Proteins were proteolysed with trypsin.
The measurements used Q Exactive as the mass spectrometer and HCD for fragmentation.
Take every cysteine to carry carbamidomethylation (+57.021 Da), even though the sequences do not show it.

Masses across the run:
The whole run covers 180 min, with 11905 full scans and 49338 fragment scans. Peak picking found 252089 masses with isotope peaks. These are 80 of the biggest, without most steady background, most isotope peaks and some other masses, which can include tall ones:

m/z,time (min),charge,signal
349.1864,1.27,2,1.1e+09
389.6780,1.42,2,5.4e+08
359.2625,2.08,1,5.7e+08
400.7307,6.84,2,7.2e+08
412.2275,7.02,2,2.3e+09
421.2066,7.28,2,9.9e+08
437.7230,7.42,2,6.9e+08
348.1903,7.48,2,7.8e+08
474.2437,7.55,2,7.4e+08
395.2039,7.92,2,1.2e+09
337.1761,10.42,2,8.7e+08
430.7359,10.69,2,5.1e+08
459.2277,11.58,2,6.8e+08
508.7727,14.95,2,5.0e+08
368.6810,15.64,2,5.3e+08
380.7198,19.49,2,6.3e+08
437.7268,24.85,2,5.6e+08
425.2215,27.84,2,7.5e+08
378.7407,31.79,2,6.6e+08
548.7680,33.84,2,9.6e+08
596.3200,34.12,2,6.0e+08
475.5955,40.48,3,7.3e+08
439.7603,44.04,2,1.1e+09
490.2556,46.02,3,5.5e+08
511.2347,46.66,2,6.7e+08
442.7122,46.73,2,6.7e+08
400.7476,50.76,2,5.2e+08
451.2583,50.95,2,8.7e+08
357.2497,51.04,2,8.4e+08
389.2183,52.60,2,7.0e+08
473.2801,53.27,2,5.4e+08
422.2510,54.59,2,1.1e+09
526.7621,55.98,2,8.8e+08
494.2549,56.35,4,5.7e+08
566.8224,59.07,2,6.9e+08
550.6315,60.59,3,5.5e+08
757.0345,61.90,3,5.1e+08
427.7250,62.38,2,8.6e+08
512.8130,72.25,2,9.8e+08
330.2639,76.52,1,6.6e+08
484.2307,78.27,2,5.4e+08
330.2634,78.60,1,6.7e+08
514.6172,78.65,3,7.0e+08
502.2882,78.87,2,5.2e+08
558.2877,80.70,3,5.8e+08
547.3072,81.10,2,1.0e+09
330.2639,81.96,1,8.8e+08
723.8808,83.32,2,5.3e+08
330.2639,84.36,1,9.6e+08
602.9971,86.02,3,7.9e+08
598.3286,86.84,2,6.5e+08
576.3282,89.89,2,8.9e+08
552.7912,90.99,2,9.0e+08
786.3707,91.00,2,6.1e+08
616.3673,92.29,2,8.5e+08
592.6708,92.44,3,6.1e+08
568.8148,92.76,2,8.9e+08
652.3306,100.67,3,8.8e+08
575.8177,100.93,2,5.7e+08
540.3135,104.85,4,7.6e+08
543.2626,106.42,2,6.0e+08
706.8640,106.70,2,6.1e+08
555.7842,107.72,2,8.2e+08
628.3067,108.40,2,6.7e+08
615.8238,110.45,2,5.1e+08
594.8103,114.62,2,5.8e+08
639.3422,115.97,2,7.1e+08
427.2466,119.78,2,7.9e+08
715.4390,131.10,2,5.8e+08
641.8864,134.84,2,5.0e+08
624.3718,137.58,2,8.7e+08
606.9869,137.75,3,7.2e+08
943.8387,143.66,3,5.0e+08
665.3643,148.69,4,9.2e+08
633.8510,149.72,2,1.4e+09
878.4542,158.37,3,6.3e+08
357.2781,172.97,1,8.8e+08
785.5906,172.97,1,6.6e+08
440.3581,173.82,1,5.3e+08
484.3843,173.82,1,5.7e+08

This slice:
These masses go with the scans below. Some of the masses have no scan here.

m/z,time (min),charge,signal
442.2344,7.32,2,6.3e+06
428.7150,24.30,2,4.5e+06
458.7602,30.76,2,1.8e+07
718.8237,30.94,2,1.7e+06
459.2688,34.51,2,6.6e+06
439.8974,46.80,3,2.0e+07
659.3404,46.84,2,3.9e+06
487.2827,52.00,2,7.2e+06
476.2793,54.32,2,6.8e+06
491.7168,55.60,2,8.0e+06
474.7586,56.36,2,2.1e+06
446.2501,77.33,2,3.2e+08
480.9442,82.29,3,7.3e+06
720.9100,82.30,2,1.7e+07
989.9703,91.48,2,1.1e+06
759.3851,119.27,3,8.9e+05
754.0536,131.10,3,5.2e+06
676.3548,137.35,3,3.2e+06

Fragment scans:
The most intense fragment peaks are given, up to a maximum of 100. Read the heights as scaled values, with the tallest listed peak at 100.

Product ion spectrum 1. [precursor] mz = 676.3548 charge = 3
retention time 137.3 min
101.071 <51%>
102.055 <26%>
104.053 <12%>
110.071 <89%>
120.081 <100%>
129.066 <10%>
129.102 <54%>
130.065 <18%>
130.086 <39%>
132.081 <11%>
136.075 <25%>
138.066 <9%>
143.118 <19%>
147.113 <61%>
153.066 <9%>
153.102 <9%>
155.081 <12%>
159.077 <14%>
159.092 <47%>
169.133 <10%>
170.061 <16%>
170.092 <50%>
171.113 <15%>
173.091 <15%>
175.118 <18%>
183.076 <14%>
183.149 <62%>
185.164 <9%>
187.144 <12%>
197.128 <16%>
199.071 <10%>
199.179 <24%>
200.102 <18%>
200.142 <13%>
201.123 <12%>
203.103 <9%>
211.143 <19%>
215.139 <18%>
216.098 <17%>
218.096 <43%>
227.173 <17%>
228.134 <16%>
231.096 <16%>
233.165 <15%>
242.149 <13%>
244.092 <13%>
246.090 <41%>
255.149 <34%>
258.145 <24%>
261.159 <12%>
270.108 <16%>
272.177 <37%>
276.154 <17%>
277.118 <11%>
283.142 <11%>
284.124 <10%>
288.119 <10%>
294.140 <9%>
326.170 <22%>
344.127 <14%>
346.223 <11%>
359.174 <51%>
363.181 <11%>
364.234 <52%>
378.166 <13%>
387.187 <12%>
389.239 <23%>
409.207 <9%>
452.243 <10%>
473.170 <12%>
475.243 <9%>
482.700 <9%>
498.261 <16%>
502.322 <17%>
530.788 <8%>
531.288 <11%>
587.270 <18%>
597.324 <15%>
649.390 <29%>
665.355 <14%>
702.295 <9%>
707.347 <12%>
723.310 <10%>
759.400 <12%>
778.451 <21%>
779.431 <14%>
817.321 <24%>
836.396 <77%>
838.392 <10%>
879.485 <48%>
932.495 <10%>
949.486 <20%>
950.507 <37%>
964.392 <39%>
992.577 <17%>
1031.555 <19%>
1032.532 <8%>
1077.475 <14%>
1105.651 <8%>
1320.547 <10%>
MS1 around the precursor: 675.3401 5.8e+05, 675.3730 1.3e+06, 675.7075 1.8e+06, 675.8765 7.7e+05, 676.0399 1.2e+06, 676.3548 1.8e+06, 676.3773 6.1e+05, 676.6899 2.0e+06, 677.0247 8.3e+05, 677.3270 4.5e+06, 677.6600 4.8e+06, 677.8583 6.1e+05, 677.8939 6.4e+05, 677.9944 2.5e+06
Explained peaks: 147.11 is y1 +K | 276.15 is y2 +E | 389.24 is y3 +L | 502.32 is y4 +L | 649.39 is y5 +F | 879.49 is y7 +TE | 950.51 is y8 +A | 227.17 is b2 +LL | 364.23 is b3 +H | 707.35 is b6 +PMD | 836.40 is b7 +E | 949.49 is b8 +L | 475.24 is b8++ | 129.10 is y1-H2O | 130.09 is y1-NH3 | 258.15 is y2-H2O | 530.79 is y9-H2O++ | 346.22 is b3-H2O | 199.18 is a2 | 344.13 is internal-PMD | 378.17 is internal-TEF | 473.17 is internal-PMDE | 101.07 is imm(Q) | 102.06 is imm(E) | 104.05 is imm(M) | 110.07 is imm(H) | 120.08 is imm(F) | 531.29 is y9-H2O++ isotope
Ranked matches:
1. LLHPMDELQATEFLLEK [0.99]

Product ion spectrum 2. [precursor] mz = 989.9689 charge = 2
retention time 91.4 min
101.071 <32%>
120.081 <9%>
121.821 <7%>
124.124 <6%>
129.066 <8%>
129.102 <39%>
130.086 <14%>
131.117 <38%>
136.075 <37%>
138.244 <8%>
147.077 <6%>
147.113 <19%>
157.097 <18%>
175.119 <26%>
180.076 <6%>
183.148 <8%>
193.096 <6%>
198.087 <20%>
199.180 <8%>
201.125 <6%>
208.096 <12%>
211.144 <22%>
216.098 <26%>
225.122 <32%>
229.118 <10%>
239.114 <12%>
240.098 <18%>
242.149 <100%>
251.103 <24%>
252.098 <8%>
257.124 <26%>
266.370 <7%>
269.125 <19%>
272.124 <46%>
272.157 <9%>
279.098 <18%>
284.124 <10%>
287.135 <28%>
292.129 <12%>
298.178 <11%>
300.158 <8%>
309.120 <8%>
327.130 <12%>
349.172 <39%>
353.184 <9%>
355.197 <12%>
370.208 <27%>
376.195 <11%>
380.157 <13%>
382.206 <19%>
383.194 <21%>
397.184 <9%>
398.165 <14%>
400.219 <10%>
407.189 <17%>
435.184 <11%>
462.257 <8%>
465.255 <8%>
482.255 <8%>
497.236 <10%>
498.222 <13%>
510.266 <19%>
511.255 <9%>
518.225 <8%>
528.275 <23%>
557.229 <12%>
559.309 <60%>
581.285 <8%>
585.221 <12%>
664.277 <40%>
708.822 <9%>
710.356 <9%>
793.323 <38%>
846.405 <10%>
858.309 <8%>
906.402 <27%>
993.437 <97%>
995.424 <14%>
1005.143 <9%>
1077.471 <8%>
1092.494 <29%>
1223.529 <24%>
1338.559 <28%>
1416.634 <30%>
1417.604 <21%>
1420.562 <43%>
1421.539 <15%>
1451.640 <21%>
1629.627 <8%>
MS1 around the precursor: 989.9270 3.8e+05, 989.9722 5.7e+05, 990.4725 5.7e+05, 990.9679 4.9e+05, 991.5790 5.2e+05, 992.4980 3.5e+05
Explained peaks: 175.12 is y1 +R | 376.20 is y3 +NS | 664.28 is y5 +CQ | 793.32 is y6 +E | 906.40 is y7 +L | 993.44 is y8 +S | 1092.49 is y9 +V | 1223.53 is y10 +M | 1338.56 is y11 +D | 1451.64 is y12 +I | 242.15 is b2 +LQ | 370.21 is b3 +Q | 528.28 is b5 +SA | 225.12 is b2-NH3 | 353.18 is b3-NH3 | 510.27 is b5-H2O | 511.26 is b5-NH3 | 269.13 is internal-QSA-H2O | 272.16 is internal-SAI | 287.14 is internal-QSA | 400.22 is internal-QSAI | 101.07 is imm(Q)
Ranked matches:
1. LQQSAIDMVSLECQNSR [0.99]

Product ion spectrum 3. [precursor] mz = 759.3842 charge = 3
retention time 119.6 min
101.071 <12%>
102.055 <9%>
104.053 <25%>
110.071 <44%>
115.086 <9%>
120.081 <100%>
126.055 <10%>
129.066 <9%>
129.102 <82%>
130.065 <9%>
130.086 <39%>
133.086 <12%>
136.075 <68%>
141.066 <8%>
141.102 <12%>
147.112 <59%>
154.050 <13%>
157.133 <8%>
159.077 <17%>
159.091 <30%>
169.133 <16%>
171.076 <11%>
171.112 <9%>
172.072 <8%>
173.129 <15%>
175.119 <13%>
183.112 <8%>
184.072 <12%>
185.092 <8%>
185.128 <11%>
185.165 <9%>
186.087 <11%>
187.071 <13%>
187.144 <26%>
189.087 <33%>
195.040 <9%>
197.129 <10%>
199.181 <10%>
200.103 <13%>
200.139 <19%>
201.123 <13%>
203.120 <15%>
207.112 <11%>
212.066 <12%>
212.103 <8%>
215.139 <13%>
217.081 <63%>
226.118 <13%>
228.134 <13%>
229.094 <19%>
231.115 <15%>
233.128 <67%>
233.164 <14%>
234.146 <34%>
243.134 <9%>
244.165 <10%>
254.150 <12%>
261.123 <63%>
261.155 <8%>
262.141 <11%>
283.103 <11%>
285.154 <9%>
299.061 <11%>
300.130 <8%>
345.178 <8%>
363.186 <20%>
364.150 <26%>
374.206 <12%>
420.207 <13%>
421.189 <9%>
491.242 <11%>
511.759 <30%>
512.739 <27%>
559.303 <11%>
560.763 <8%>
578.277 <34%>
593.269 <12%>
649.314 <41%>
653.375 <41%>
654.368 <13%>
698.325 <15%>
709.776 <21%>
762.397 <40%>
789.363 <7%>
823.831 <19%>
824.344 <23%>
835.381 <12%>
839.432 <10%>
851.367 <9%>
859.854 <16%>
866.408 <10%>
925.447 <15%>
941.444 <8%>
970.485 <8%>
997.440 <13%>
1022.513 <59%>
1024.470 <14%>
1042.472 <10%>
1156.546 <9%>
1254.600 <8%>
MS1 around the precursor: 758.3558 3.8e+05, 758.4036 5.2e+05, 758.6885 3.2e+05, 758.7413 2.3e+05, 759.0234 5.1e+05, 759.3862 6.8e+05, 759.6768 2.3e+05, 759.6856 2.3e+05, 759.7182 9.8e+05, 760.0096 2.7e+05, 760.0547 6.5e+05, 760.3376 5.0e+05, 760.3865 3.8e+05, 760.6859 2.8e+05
Explained peaks: 147.11 is y1 +K | 234.15 is y2 +S | 363.19 is y3 +E | 420.21 is y4 +G | 491.24 is y5 +A | 578.28 is y6 +S | 649.31 is y7 +A | 762.40 is y8 +I | 925.45 is y9 +Y | 1022.51 is y10 +P | 511.76 is y10++ | 229.09 is b2 +NN | 300.13 is b3 +A | 941.44 is b8 | 1042.47 is b9 +T | 129.10 is y1-H2O | 130.09 is y1-NH3 | 345.18 is y3-H2O | 212.07 is b2-NH3 | 283.10 is b3-NH3 | 1024.47 is b9-H2O | 512.74 is b9-H2O++ | 374.21 is internal-PYI | 102.06 is imm(E) | 104.05 is imm(M) | 110.07 is imm(H) | 136.08 is imm(Y)
Ranked matches:
1. NNAMLM[Oxidation]HLTLVPYIASAGESK [0.50]
2. NNAM[Oxidation]LMHLTLVPYIASAGESK [0.50]

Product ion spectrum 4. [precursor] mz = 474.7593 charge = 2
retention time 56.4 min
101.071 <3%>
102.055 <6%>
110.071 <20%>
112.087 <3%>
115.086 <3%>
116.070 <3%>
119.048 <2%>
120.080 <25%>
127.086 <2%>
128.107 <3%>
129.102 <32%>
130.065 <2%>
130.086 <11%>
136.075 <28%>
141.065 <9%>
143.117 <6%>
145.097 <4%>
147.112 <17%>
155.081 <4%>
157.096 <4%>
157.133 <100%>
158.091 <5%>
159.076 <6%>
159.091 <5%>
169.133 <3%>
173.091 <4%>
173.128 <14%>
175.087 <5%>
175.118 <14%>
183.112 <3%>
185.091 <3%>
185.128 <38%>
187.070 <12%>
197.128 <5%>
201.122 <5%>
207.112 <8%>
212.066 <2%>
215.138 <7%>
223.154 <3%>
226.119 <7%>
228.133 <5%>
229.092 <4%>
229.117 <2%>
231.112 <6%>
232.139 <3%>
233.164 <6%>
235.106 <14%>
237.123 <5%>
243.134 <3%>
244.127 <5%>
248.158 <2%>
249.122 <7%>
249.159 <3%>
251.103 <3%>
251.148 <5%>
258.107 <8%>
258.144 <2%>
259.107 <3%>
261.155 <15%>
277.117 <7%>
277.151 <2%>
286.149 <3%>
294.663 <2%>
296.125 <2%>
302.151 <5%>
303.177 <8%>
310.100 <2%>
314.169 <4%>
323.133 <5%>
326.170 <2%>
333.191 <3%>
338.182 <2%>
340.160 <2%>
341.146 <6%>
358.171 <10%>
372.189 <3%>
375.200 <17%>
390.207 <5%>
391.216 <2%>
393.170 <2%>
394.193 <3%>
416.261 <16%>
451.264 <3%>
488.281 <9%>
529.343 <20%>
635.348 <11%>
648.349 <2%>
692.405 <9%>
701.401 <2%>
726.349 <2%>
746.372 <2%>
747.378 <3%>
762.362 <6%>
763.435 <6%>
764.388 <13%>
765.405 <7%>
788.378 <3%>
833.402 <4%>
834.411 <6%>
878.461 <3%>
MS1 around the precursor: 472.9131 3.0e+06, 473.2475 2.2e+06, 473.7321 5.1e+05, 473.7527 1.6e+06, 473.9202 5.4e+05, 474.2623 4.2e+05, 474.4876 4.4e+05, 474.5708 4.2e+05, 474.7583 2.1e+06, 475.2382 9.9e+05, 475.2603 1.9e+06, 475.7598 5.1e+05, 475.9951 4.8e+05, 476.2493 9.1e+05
Explained peaks: 147.11 is y1 +K | 261.16 is y2 +N | 375.20 is y3 +N | 488.28 is y4 +I | 635.35 is y5 +F | 764.39 is y6 +E | 185.13 is b2 +AL | 314.17 is b3 +E | 129.10 is y1-H2O | 130.09 is y1-NH3 | 244.13 is y2-NH3 | 358.17 is y3-NH3 | 157.13 is a2 | 102.06 is imm(E) | 120.08 is imm(F)
Ranked matches:
1. ALEFINNK [0.95]

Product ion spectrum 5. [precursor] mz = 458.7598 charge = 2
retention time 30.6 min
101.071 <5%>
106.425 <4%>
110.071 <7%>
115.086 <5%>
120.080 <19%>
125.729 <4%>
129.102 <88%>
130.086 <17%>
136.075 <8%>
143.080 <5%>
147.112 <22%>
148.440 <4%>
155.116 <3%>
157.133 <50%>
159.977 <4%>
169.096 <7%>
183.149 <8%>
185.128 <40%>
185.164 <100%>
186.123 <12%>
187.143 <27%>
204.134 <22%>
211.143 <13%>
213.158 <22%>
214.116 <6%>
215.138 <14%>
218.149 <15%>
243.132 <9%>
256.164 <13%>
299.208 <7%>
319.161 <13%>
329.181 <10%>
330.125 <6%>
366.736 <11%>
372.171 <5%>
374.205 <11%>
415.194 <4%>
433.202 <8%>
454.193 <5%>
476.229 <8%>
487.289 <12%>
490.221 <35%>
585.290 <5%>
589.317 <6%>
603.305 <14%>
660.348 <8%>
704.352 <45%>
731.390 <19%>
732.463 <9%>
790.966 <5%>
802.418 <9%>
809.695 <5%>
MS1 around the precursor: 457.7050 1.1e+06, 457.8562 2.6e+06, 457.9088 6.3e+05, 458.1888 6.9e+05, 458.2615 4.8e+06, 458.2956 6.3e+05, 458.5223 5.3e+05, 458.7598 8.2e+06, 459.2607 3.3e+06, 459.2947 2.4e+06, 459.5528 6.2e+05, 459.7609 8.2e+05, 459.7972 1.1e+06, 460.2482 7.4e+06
Explained peaks: 147.11 is y1 +K | 204.13 is y2 +G | 319.16 is y3 +D | 433.20 is y4 +N | 490.22 is y5 +G | 603.31 is y6 +L | 704.35 is y7 +T | 213.16 is b2 +VI | 129.10 is y1-H2O | 130.09 is y1-NH3 | 186.12 is y2-H2O | 415.19 is y4-H2O | 585.29 is y6-H2O | 185.16 is a2
Ranked matches:
1. VITLGNDGK [0.99]

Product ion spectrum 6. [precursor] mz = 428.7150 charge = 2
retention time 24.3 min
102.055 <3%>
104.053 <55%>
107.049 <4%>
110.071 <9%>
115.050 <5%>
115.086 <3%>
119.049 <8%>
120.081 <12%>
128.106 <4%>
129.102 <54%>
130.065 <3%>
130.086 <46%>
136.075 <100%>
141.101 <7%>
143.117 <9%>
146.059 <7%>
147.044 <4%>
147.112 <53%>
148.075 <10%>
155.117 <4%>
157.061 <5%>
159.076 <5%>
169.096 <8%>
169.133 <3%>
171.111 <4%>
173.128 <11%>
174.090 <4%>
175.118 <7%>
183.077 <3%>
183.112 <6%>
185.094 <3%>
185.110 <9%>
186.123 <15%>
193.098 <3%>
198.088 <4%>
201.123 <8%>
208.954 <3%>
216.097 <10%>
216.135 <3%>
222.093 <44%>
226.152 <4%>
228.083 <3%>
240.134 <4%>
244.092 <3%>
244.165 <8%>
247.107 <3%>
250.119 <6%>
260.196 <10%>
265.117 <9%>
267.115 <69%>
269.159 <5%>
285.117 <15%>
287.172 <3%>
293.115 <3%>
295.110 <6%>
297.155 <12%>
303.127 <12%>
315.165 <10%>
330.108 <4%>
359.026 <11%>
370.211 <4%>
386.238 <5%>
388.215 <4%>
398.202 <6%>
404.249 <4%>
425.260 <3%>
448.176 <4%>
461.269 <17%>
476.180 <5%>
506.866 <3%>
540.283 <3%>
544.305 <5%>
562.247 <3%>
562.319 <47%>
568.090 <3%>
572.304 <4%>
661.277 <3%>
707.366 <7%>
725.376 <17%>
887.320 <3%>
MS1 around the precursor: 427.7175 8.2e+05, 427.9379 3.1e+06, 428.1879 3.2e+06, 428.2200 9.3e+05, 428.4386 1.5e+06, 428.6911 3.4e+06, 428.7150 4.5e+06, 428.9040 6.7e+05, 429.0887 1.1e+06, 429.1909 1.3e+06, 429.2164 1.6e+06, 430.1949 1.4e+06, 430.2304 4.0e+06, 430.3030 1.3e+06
Explained peaks: 147.11 is y1 +K | 260.20 is y2 +I | 404.25 is y4 +GS | 461.27 is y5 +G | 562.32 is y6 +T | 725.38 is y7 +Y | 295.11 is b2 +MY | 129.10 is y1-H2O | 130.09 is y1-NH3 | 386.24 is y4-H2O | 544.31 is y6-H2O | 707.37 is y7-H2O | 267.12 is a2 | 115.05 is internal-GG | 159.08 is internal-TG | 173.13 is internal-SI-CO | 183.11 is internal-SI-H2O | 198.09 is internal-TGG-H2O | 201.12 is internal-SI | 216.10 is internal-TGG | 247.11 is internal-YT-H2O | 265.12 is internal-YT | 303.13 is internal-TGGS | 315.17 is internal-GGSI | 104.05 is imm(M) | 136.08 is imm(Y)
Ranked matches:
1. MYTGGSIK [0.95]

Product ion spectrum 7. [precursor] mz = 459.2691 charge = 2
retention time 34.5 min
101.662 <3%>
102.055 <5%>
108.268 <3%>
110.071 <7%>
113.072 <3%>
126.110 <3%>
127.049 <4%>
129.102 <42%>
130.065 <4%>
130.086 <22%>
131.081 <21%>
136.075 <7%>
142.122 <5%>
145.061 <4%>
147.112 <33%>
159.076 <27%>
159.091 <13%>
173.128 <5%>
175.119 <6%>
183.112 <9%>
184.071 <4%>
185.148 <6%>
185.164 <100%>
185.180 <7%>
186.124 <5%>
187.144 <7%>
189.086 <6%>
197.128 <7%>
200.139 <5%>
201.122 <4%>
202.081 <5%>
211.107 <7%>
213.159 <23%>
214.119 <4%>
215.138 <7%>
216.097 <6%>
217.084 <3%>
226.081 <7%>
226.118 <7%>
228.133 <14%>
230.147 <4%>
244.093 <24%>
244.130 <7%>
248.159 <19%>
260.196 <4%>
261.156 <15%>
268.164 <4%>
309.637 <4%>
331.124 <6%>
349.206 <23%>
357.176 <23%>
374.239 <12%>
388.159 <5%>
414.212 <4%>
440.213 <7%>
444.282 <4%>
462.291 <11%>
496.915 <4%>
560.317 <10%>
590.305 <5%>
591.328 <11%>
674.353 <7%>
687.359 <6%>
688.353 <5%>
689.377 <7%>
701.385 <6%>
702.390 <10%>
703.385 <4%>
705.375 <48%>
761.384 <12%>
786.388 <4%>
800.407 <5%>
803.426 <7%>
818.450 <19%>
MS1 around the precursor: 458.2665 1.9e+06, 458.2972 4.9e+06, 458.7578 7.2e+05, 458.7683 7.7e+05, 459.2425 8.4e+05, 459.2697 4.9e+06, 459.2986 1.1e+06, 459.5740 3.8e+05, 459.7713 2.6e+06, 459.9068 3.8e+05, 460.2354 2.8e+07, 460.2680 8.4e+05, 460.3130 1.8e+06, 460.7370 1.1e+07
Explained peaks: 147.11 is y1 +K | 248.16 is y2 +T | 349.21 is y3 +T | 462.29 is y4 +L | 591.33 is y5 +E | 705.38 is y6 +N | 818.45 is y7 +L | 213.16 is b2 +VL | 129.10 is y1-H2O | 130.09 is y1-NH3 | 230.15 is y2-H2O | 444.28 is y4-H2O | 687.36 is y6-H2O | 688.35 is y6-NH3 | 185.16 is a2 | 187.14 is internal-LT-CO | 197.13 is internal-LT-H2O | 200.14 is internal-LN-CO | 215.14 is internal-LT | 216.10 is internal-NE-CO | 226.08 is internal-NE-H2O | 228.13 is internal-LN | 244.09 is internal-NE | 357.18 is internal-LNE | 102.06 is imm(E)
Ranked matches:
1. VLNELTTK [0.99]

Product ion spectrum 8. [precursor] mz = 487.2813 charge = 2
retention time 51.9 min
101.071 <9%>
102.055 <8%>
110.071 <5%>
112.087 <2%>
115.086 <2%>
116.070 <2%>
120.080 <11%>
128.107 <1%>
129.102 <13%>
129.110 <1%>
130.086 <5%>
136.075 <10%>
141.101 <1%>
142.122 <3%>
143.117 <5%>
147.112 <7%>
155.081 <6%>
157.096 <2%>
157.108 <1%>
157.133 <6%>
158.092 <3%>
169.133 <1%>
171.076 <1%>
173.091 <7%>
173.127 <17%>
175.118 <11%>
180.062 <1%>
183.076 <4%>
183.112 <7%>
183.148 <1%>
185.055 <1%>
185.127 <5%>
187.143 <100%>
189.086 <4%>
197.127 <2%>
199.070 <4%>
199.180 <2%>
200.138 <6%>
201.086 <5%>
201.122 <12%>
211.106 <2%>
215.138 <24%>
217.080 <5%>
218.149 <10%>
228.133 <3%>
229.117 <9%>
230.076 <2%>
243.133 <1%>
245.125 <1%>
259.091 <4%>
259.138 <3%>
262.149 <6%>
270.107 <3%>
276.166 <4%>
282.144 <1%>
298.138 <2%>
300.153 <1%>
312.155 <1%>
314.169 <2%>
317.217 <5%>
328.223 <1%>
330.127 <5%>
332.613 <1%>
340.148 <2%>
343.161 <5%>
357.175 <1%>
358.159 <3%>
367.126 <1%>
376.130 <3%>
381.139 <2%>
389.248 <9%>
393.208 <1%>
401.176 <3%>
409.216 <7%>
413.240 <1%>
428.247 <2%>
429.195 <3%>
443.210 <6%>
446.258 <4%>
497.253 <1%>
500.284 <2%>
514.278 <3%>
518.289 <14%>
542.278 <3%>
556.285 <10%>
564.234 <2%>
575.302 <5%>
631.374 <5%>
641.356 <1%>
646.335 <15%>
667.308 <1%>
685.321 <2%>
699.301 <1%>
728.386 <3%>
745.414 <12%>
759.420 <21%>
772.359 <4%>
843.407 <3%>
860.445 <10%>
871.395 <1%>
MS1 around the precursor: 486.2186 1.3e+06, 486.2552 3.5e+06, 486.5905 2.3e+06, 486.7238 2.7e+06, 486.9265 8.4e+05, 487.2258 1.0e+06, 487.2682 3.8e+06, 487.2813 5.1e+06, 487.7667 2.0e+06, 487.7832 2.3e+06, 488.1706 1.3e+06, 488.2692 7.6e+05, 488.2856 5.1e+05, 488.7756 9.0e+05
Explained peaks: 147.11 is y1 +K | 218.15 is y2 +A | 317.22 is y3 +V | 446.26 is y4 +E | 575.30 is y5 +E | 646.34 is y6 +A | 759.42 is y7 +L | 215.14 is b2 +TL | 328.22 is b3 +L | 129.10 is y1-H2O | 130.09 is y1-NH3 | 200.14 is y2-H2O | 201.12 is y2-NH3 | 428.25 is y4-H2O | 197.13 is b2-H2O | 187.14 is a2 | 282.14 is internal-EVA-H2O | 300.15 is internal-EVA | 314.17 is internal-LAE | 330.13 is internal-AEE | 340.15 is internal-EEV-H2O | 358.16 is internal-EEV | 429.20 is internal-AEEV | 443.21 is internal-LAEE | 102.06 is imm(E)
Ranked matches:
1. TLLAEEVAK [0.99]

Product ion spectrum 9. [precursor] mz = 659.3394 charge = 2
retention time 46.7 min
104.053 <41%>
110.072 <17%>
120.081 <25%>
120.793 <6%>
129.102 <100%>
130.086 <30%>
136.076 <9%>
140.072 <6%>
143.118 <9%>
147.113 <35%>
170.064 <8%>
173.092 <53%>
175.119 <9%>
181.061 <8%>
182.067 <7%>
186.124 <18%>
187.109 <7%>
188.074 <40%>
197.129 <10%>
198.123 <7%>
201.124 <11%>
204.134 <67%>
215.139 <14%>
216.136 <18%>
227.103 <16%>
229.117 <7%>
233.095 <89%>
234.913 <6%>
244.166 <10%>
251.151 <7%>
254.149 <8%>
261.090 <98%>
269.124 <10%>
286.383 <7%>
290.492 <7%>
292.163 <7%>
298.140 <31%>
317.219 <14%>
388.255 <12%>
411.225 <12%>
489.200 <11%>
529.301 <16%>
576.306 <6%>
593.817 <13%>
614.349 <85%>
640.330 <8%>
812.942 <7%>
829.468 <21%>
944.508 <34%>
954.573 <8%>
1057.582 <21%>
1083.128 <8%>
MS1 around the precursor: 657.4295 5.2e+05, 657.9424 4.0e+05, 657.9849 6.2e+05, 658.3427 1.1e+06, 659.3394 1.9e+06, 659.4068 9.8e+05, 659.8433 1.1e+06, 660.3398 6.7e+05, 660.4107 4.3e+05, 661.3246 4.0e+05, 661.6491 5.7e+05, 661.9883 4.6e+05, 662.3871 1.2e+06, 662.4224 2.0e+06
Explained peaks: 147.11 is y1 +K | 204.13 is y2 +G | 317.22 is y3 +L | 388.26 is y4 +A | 614.35 is y6 +PE | 829.47 is y8 +SK | 944.51 is y9 +D | 1057.58 is y10 +L | 529.30 is y10++ | 593.82 is y11++ +E | 261.09 is b2 +ME | 489.20 is b4 +LD | 129.10 is y1-H2O | 130.09 is y1-NH3 | 186.12 is y2-H2O | 187.11 is y2-NH3 | 233.10 is a2 | 198.12 is internal-SK-H2O | 201.12 is internal-LD-CO | 216.14 is internal-SK | 227.10 is internal-PE | 229.12 is internal-LD | 298.14 is internal-PEA | 411.23 is internal-PEAL | 104.05 is imm(M)
Ranked matches:
1. MELDSKPEALGK [0.99]

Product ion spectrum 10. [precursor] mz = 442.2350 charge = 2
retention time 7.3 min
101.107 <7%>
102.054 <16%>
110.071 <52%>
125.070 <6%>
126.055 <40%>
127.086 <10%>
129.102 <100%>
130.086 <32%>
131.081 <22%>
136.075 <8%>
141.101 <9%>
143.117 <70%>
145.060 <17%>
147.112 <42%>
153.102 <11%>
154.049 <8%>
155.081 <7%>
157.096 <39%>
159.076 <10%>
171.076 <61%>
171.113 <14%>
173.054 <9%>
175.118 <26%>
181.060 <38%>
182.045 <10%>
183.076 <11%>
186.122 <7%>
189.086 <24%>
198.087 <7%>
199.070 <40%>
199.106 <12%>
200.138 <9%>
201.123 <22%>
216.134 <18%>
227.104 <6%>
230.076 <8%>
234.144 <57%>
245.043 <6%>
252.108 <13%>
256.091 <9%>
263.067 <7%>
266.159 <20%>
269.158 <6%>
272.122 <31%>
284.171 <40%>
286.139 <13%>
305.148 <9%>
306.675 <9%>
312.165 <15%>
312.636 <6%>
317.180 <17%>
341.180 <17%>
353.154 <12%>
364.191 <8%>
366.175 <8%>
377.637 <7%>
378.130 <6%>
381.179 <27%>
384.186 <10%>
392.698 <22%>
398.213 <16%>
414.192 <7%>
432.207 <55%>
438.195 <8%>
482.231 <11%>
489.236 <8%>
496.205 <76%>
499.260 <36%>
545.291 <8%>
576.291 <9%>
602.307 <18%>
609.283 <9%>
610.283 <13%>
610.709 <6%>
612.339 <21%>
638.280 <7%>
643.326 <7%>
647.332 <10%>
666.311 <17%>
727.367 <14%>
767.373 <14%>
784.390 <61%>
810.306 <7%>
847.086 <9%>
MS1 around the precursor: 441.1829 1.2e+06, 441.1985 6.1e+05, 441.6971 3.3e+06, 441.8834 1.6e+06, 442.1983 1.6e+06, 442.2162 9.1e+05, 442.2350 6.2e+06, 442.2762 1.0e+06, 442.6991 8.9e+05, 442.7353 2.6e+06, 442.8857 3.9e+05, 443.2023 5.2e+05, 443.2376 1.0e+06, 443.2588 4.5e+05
Explained peaks: 147.11 is y1 +K | 284.17 is y2 +H | 398.21 is y3 +N | 499.26 is y4 +T | 612.34 is y5 +I | 306.68 is y5++ | 727.37 is y6 +D | 364.19 is y6++ | 784.39 is y7 +G | 392.70 is y7++ | 157.10 is b2 +VG | 272.12 is b3 +D | 130.09 is y1-NH3 | 266.16 is y2-H2O | 482.23 is y4-NH3 | 384.19 is y7-NH3++ | 129.10 is a2 | 286.14 is internal-GDI | 353.15 is internal-TNH | 101.11 is imm(K) | 110.07 is imm(H)
Ranked matches:
1. VGDITNHK [0.99]

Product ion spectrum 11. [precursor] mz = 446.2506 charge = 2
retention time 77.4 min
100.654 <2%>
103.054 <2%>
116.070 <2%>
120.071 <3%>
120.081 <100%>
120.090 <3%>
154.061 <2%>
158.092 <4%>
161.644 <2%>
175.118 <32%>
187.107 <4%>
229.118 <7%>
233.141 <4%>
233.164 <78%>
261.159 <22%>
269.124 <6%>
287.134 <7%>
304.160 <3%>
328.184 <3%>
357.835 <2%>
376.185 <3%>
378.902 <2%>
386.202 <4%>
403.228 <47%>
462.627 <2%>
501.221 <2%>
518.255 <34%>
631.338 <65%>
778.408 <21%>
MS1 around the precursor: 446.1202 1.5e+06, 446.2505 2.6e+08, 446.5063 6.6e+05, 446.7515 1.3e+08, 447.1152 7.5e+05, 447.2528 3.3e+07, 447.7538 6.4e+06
Explained peaks: 175.12 is y1 +R | 304.16 is y2 +E | 403.23 is y3 +V | 518.26 is y4 +D | 631.34 is y5 +I | 778.41 is y6 +F | 261.16 is b2 +LF | 158.09 is y1-NH3 | 287.13 is y2-NH3 | 386.20 is y3-NH3 | 233.16 is a2 | 229.12 is internal-ID | 328.18 is internal-IDV | 376.19 is internal-FID | 120.08 is imm(F)
Ranked matches:
1. LFIDVER [0.98]

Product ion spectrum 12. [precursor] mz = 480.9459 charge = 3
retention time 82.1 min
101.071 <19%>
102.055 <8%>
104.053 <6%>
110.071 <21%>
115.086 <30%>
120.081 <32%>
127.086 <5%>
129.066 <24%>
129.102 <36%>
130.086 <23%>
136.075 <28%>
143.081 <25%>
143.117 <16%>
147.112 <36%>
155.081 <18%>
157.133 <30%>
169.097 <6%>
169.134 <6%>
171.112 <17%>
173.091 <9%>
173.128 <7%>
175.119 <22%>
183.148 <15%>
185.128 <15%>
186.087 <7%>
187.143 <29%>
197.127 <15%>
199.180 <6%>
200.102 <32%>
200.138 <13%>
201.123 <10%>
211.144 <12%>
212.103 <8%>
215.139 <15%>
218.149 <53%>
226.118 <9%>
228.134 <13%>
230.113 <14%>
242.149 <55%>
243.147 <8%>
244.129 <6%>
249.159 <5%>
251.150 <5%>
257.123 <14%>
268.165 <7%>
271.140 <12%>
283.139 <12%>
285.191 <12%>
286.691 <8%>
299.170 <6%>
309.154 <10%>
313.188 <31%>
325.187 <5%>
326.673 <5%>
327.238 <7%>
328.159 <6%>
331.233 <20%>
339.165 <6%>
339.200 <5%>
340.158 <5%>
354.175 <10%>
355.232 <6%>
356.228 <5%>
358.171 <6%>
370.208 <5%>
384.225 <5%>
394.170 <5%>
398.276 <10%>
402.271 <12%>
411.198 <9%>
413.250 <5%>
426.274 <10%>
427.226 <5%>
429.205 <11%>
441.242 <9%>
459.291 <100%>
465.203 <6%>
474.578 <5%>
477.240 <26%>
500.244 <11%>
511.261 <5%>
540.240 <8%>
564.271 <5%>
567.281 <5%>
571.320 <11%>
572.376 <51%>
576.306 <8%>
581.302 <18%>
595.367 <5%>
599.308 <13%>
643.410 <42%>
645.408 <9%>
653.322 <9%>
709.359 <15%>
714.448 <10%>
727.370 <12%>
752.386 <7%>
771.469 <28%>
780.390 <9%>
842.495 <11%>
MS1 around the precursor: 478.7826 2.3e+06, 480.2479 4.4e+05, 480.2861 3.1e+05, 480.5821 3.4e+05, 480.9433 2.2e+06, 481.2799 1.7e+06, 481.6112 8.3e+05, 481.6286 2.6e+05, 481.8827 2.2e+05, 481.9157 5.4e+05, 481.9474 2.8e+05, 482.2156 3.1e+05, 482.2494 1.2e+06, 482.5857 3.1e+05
Explained peaks: 147.11 is y1 +K | 218.15 is y2 +A | 331.23 is y3 +L | 402.27 is y4 +A | 459.29 is y5 +G | 572.38 is y6 +L | 286.69 is y6++ | 643.41 is y7 +A | 714.45 is y8 +A | 771.47 is y9 +G | 143.08 is b2 +AA | 244.13 is b3 +T | 429.21 is b5 +QG | 500.24 is b6 +A | 599.31 is b7 +V | 727.37 is b9 +AG | 129.10 is y1-H2O | 130.09 is y1-NH3 | 200.14 is y2-H2O | 201.12 is y2-NH3 | 226.12 is b3-H2O | 354.18 is b4-H2O | 411.20 is b5-H2O | 581.30 is b7-H2O | 653.32 is b8-NH3 | 709.36 is b9-H2O | 780.39 is b10-H2O | 115.09 is a2 | 571.32 is a7 | 129.07 is internal-GA | 143.12 is internal-AV-CO | 155.08 is internal-AT-H2O | 157.13 is internal-AL-CO | 171.11 is internal-AV | 173.09 is internal-AT | 185.13 is internal-AL | 186.09 is internal-QG | 200.10 is internal-AGA | 212.10 is internal-TQ-H2O | 228.13 is internal-GAV | 230.11 is internal-TQ | 242.15 is internal-AVA | 257.12 is internal-QGA | 271.14 is internal-AGAA | 299.17 is internal-GAVA | 313.19 is internal-GAAL | 355.23 is internal-LGAL | 358.17 is internal-ATQG | 101.07 is imm(Q)
Ranked matches:
1. AATQGAVAGAALGALAK [0.99]

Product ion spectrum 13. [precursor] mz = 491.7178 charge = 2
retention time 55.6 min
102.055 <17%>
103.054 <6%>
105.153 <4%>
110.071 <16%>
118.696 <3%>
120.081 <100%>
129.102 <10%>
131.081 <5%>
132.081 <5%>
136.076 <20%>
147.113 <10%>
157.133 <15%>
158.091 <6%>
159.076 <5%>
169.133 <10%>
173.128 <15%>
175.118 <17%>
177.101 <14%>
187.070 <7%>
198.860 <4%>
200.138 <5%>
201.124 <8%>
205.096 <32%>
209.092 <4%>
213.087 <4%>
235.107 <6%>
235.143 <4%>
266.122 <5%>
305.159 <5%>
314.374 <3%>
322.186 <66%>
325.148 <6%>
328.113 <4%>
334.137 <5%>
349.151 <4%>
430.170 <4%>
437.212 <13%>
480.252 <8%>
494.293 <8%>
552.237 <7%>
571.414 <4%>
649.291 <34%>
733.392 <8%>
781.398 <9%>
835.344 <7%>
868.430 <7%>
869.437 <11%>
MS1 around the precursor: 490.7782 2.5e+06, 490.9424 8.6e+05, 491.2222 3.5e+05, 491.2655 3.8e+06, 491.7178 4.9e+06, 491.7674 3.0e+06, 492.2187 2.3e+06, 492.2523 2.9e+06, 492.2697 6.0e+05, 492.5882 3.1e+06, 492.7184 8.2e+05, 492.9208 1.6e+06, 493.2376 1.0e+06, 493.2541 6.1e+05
Explained peaks: none made
Ranked matches: no reliable match

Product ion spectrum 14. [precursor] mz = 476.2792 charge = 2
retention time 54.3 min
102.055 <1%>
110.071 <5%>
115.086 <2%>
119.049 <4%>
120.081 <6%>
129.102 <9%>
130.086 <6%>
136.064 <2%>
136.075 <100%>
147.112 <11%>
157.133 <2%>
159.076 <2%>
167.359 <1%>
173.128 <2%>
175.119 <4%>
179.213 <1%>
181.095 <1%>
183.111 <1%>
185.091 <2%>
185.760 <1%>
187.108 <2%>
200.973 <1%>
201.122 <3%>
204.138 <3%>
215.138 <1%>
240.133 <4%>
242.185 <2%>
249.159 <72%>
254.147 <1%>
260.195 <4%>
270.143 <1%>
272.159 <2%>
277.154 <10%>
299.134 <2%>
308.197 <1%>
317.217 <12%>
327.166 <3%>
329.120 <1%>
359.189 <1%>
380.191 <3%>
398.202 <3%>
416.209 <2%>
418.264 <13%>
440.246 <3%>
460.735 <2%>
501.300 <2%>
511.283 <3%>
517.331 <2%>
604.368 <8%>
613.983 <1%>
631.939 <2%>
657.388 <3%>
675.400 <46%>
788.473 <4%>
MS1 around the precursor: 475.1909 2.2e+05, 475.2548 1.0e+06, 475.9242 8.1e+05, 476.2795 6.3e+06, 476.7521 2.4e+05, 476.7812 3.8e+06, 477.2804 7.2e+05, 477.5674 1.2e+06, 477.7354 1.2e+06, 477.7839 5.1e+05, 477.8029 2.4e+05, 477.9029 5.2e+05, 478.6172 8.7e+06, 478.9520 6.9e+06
Explained peaks: 147.11 is y1 +K | 260.20 is y2 +I | 675.40 is y6 | 277.15 is b2 +YL | 129.10 is y1-H2O | 130.09 is y1-NH3 | 242.19 is y2-H2O | 657.39 is y6-H2O | 249.16 is a2 | 173.13 is internal-LS-CO | 183.11 is internal-LS-H2O | 201.12 is internal-LS | 215.14 is internal-TI | 416.21 is internal-LSNT | 136.08 is imm(Y)
Ranked matches:
1. YLLSNTIK [0.50]

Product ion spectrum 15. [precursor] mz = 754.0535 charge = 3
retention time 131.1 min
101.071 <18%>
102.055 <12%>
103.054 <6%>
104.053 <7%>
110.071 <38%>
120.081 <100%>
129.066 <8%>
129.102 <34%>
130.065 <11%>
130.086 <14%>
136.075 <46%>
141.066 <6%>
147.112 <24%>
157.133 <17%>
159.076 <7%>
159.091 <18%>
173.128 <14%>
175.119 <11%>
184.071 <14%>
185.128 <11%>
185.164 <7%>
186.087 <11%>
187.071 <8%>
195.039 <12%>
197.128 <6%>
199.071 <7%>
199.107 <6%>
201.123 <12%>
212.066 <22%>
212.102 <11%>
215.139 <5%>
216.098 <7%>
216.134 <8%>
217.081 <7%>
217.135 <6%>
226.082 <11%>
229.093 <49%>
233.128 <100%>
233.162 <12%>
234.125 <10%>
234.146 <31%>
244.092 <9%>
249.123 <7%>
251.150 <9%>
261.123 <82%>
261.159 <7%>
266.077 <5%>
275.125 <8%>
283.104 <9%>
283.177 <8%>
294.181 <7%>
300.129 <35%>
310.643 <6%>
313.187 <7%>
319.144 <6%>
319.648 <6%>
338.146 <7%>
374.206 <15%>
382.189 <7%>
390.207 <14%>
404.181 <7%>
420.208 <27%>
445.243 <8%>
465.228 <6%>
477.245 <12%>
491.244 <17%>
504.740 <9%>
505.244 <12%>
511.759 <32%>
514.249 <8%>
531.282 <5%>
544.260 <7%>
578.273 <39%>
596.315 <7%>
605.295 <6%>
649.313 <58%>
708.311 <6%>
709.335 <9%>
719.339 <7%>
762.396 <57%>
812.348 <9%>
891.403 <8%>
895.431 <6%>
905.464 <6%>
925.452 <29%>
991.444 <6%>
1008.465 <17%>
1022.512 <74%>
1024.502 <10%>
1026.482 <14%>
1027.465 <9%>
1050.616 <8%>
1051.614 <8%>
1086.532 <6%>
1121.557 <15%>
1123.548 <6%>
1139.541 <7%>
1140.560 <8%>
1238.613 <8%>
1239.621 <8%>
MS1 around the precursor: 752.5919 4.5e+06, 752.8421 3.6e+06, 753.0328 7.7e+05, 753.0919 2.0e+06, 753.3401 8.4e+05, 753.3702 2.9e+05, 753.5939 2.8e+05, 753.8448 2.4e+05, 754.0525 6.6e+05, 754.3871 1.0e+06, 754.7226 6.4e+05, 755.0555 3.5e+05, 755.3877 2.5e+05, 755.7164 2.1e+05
Explained peaks: 147.11 is y1 +K | 234.15 is y2 +S | 420.21 is y4 +GE | 491.24 is y5 +A | 578.27 is y6 +S | 649.31 is y7 +A | 762.40 is y8 +I | 1022.51 is y10 +PY | 511.76 is y10++ | 229.09 is b2 +NN | 300.13 is b3 +A | 812.35 is b7 | 1026.48 is b9 +LT | 129.10 is y1-H2O | 130.09 is y1-NH3 | 216.13 is y2-H2O | 212.07 is b2-NH3 | 283.10 is b3-NH3 | 1008.47 is b9-H2O | 504.74 is b9-H2O++ | 1121.56 is b10-H2O | 101.07 is internal-AG-CO | 129.07 is internal-AG | 141.07 is internal-AS-H2O | 157.13 is internal-IA-CO | 159.08 is internal-AS | 185.13 is internal-IA | 186.09 is internal-NA | 187.07 is internal-GE | 197.13 is internal-VP | 199.07 is internal-ES-H2O | 215.14 is internal-LT | 216.10 is internal-SAG | 217.08 is internal-ES | 233.13 is internal-PY-CO | 251.15 is internal-HL | 261.12 is internal-PY | 374.21 is internal-PYI | 382.19 is internal-LMH | 445.24 is internal-PYIA | 102.06 is imm(E) | 104.05 is imm(M) | 110.07 is imm(H) | 136.08 is imm(Y)
Ranked matches:
1. NNAMLMHLTLVPYIASAGESK [0.99]

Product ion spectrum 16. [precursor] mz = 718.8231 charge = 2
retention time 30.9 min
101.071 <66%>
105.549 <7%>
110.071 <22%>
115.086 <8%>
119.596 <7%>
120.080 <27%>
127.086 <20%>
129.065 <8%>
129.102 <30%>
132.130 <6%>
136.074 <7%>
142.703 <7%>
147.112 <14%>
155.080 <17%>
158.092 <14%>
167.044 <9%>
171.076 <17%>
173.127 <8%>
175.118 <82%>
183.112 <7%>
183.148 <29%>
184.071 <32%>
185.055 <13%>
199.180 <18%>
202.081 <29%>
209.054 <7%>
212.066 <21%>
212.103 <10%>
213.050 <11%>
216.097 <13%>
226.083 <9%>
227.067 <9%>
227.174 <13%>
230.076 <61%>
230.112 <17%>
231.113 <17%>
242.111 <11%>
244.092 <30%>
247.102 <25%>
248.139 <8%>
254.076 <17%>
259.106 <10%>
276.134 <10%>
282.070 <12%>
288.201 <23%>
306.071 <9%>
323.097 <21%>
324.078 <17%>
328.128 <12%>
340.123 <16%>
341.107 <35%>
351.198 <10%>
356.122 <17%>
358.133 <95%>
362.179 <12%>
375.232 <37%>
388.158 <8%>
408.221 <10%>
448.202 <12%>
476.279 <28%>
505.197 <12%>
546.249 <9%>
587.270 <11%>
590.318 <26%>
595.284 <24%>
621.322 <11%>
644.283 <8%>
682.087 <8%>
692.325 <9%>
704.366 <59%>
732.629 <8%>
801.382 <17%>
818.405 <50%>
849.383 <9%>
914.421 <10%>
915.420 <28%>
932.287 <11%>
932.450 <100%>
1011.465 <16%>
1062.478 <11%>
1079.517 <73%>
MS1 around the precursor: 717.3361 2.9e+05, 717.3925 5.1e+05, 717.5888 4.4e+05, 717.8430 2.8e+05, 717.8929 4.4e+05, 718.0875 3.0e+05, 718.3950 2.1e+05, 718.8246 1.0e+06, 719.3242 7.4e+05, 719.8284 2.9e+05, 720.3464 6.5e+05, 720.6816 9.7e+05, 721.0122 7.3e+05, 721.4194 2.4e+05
Explained peaks: none made
Ranked matches: no confident match

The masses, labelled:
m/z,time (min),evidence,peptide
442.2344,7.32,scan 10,VGDITNHK
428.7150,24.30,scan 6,MYTGGSIK
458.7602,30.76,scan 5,VITLGNDGK
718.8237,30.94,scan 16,unlabelled
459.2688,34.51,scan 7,VLNELTTK
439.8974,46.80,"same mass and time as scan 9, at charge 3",MELDSKPEALGK
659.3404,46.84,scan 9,MELDSKPEALGK
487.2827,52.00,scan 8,TLLAEEVAK
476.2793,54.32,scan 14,YLLSNTIK (uncertain)
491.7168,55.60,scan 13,unlabelled
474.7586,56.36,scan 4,ALEFINNK
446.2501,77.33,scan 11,LFIDVER
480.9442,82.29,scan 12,AATQGAVAGAALGALAK
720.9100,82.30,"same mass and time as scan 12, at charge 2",AATQGAVAGAALGALAK
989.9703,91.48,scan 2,LQQSAIDMVSLECQNSR
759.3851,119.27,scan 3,NNAMLM[Oxidation]HLTLVPYIASAGESK (site uncertain)
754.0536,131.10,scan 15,NNAMLMHLTLVPYIASAGESK
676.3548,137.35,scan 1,LLHPMDELQATEFLLEK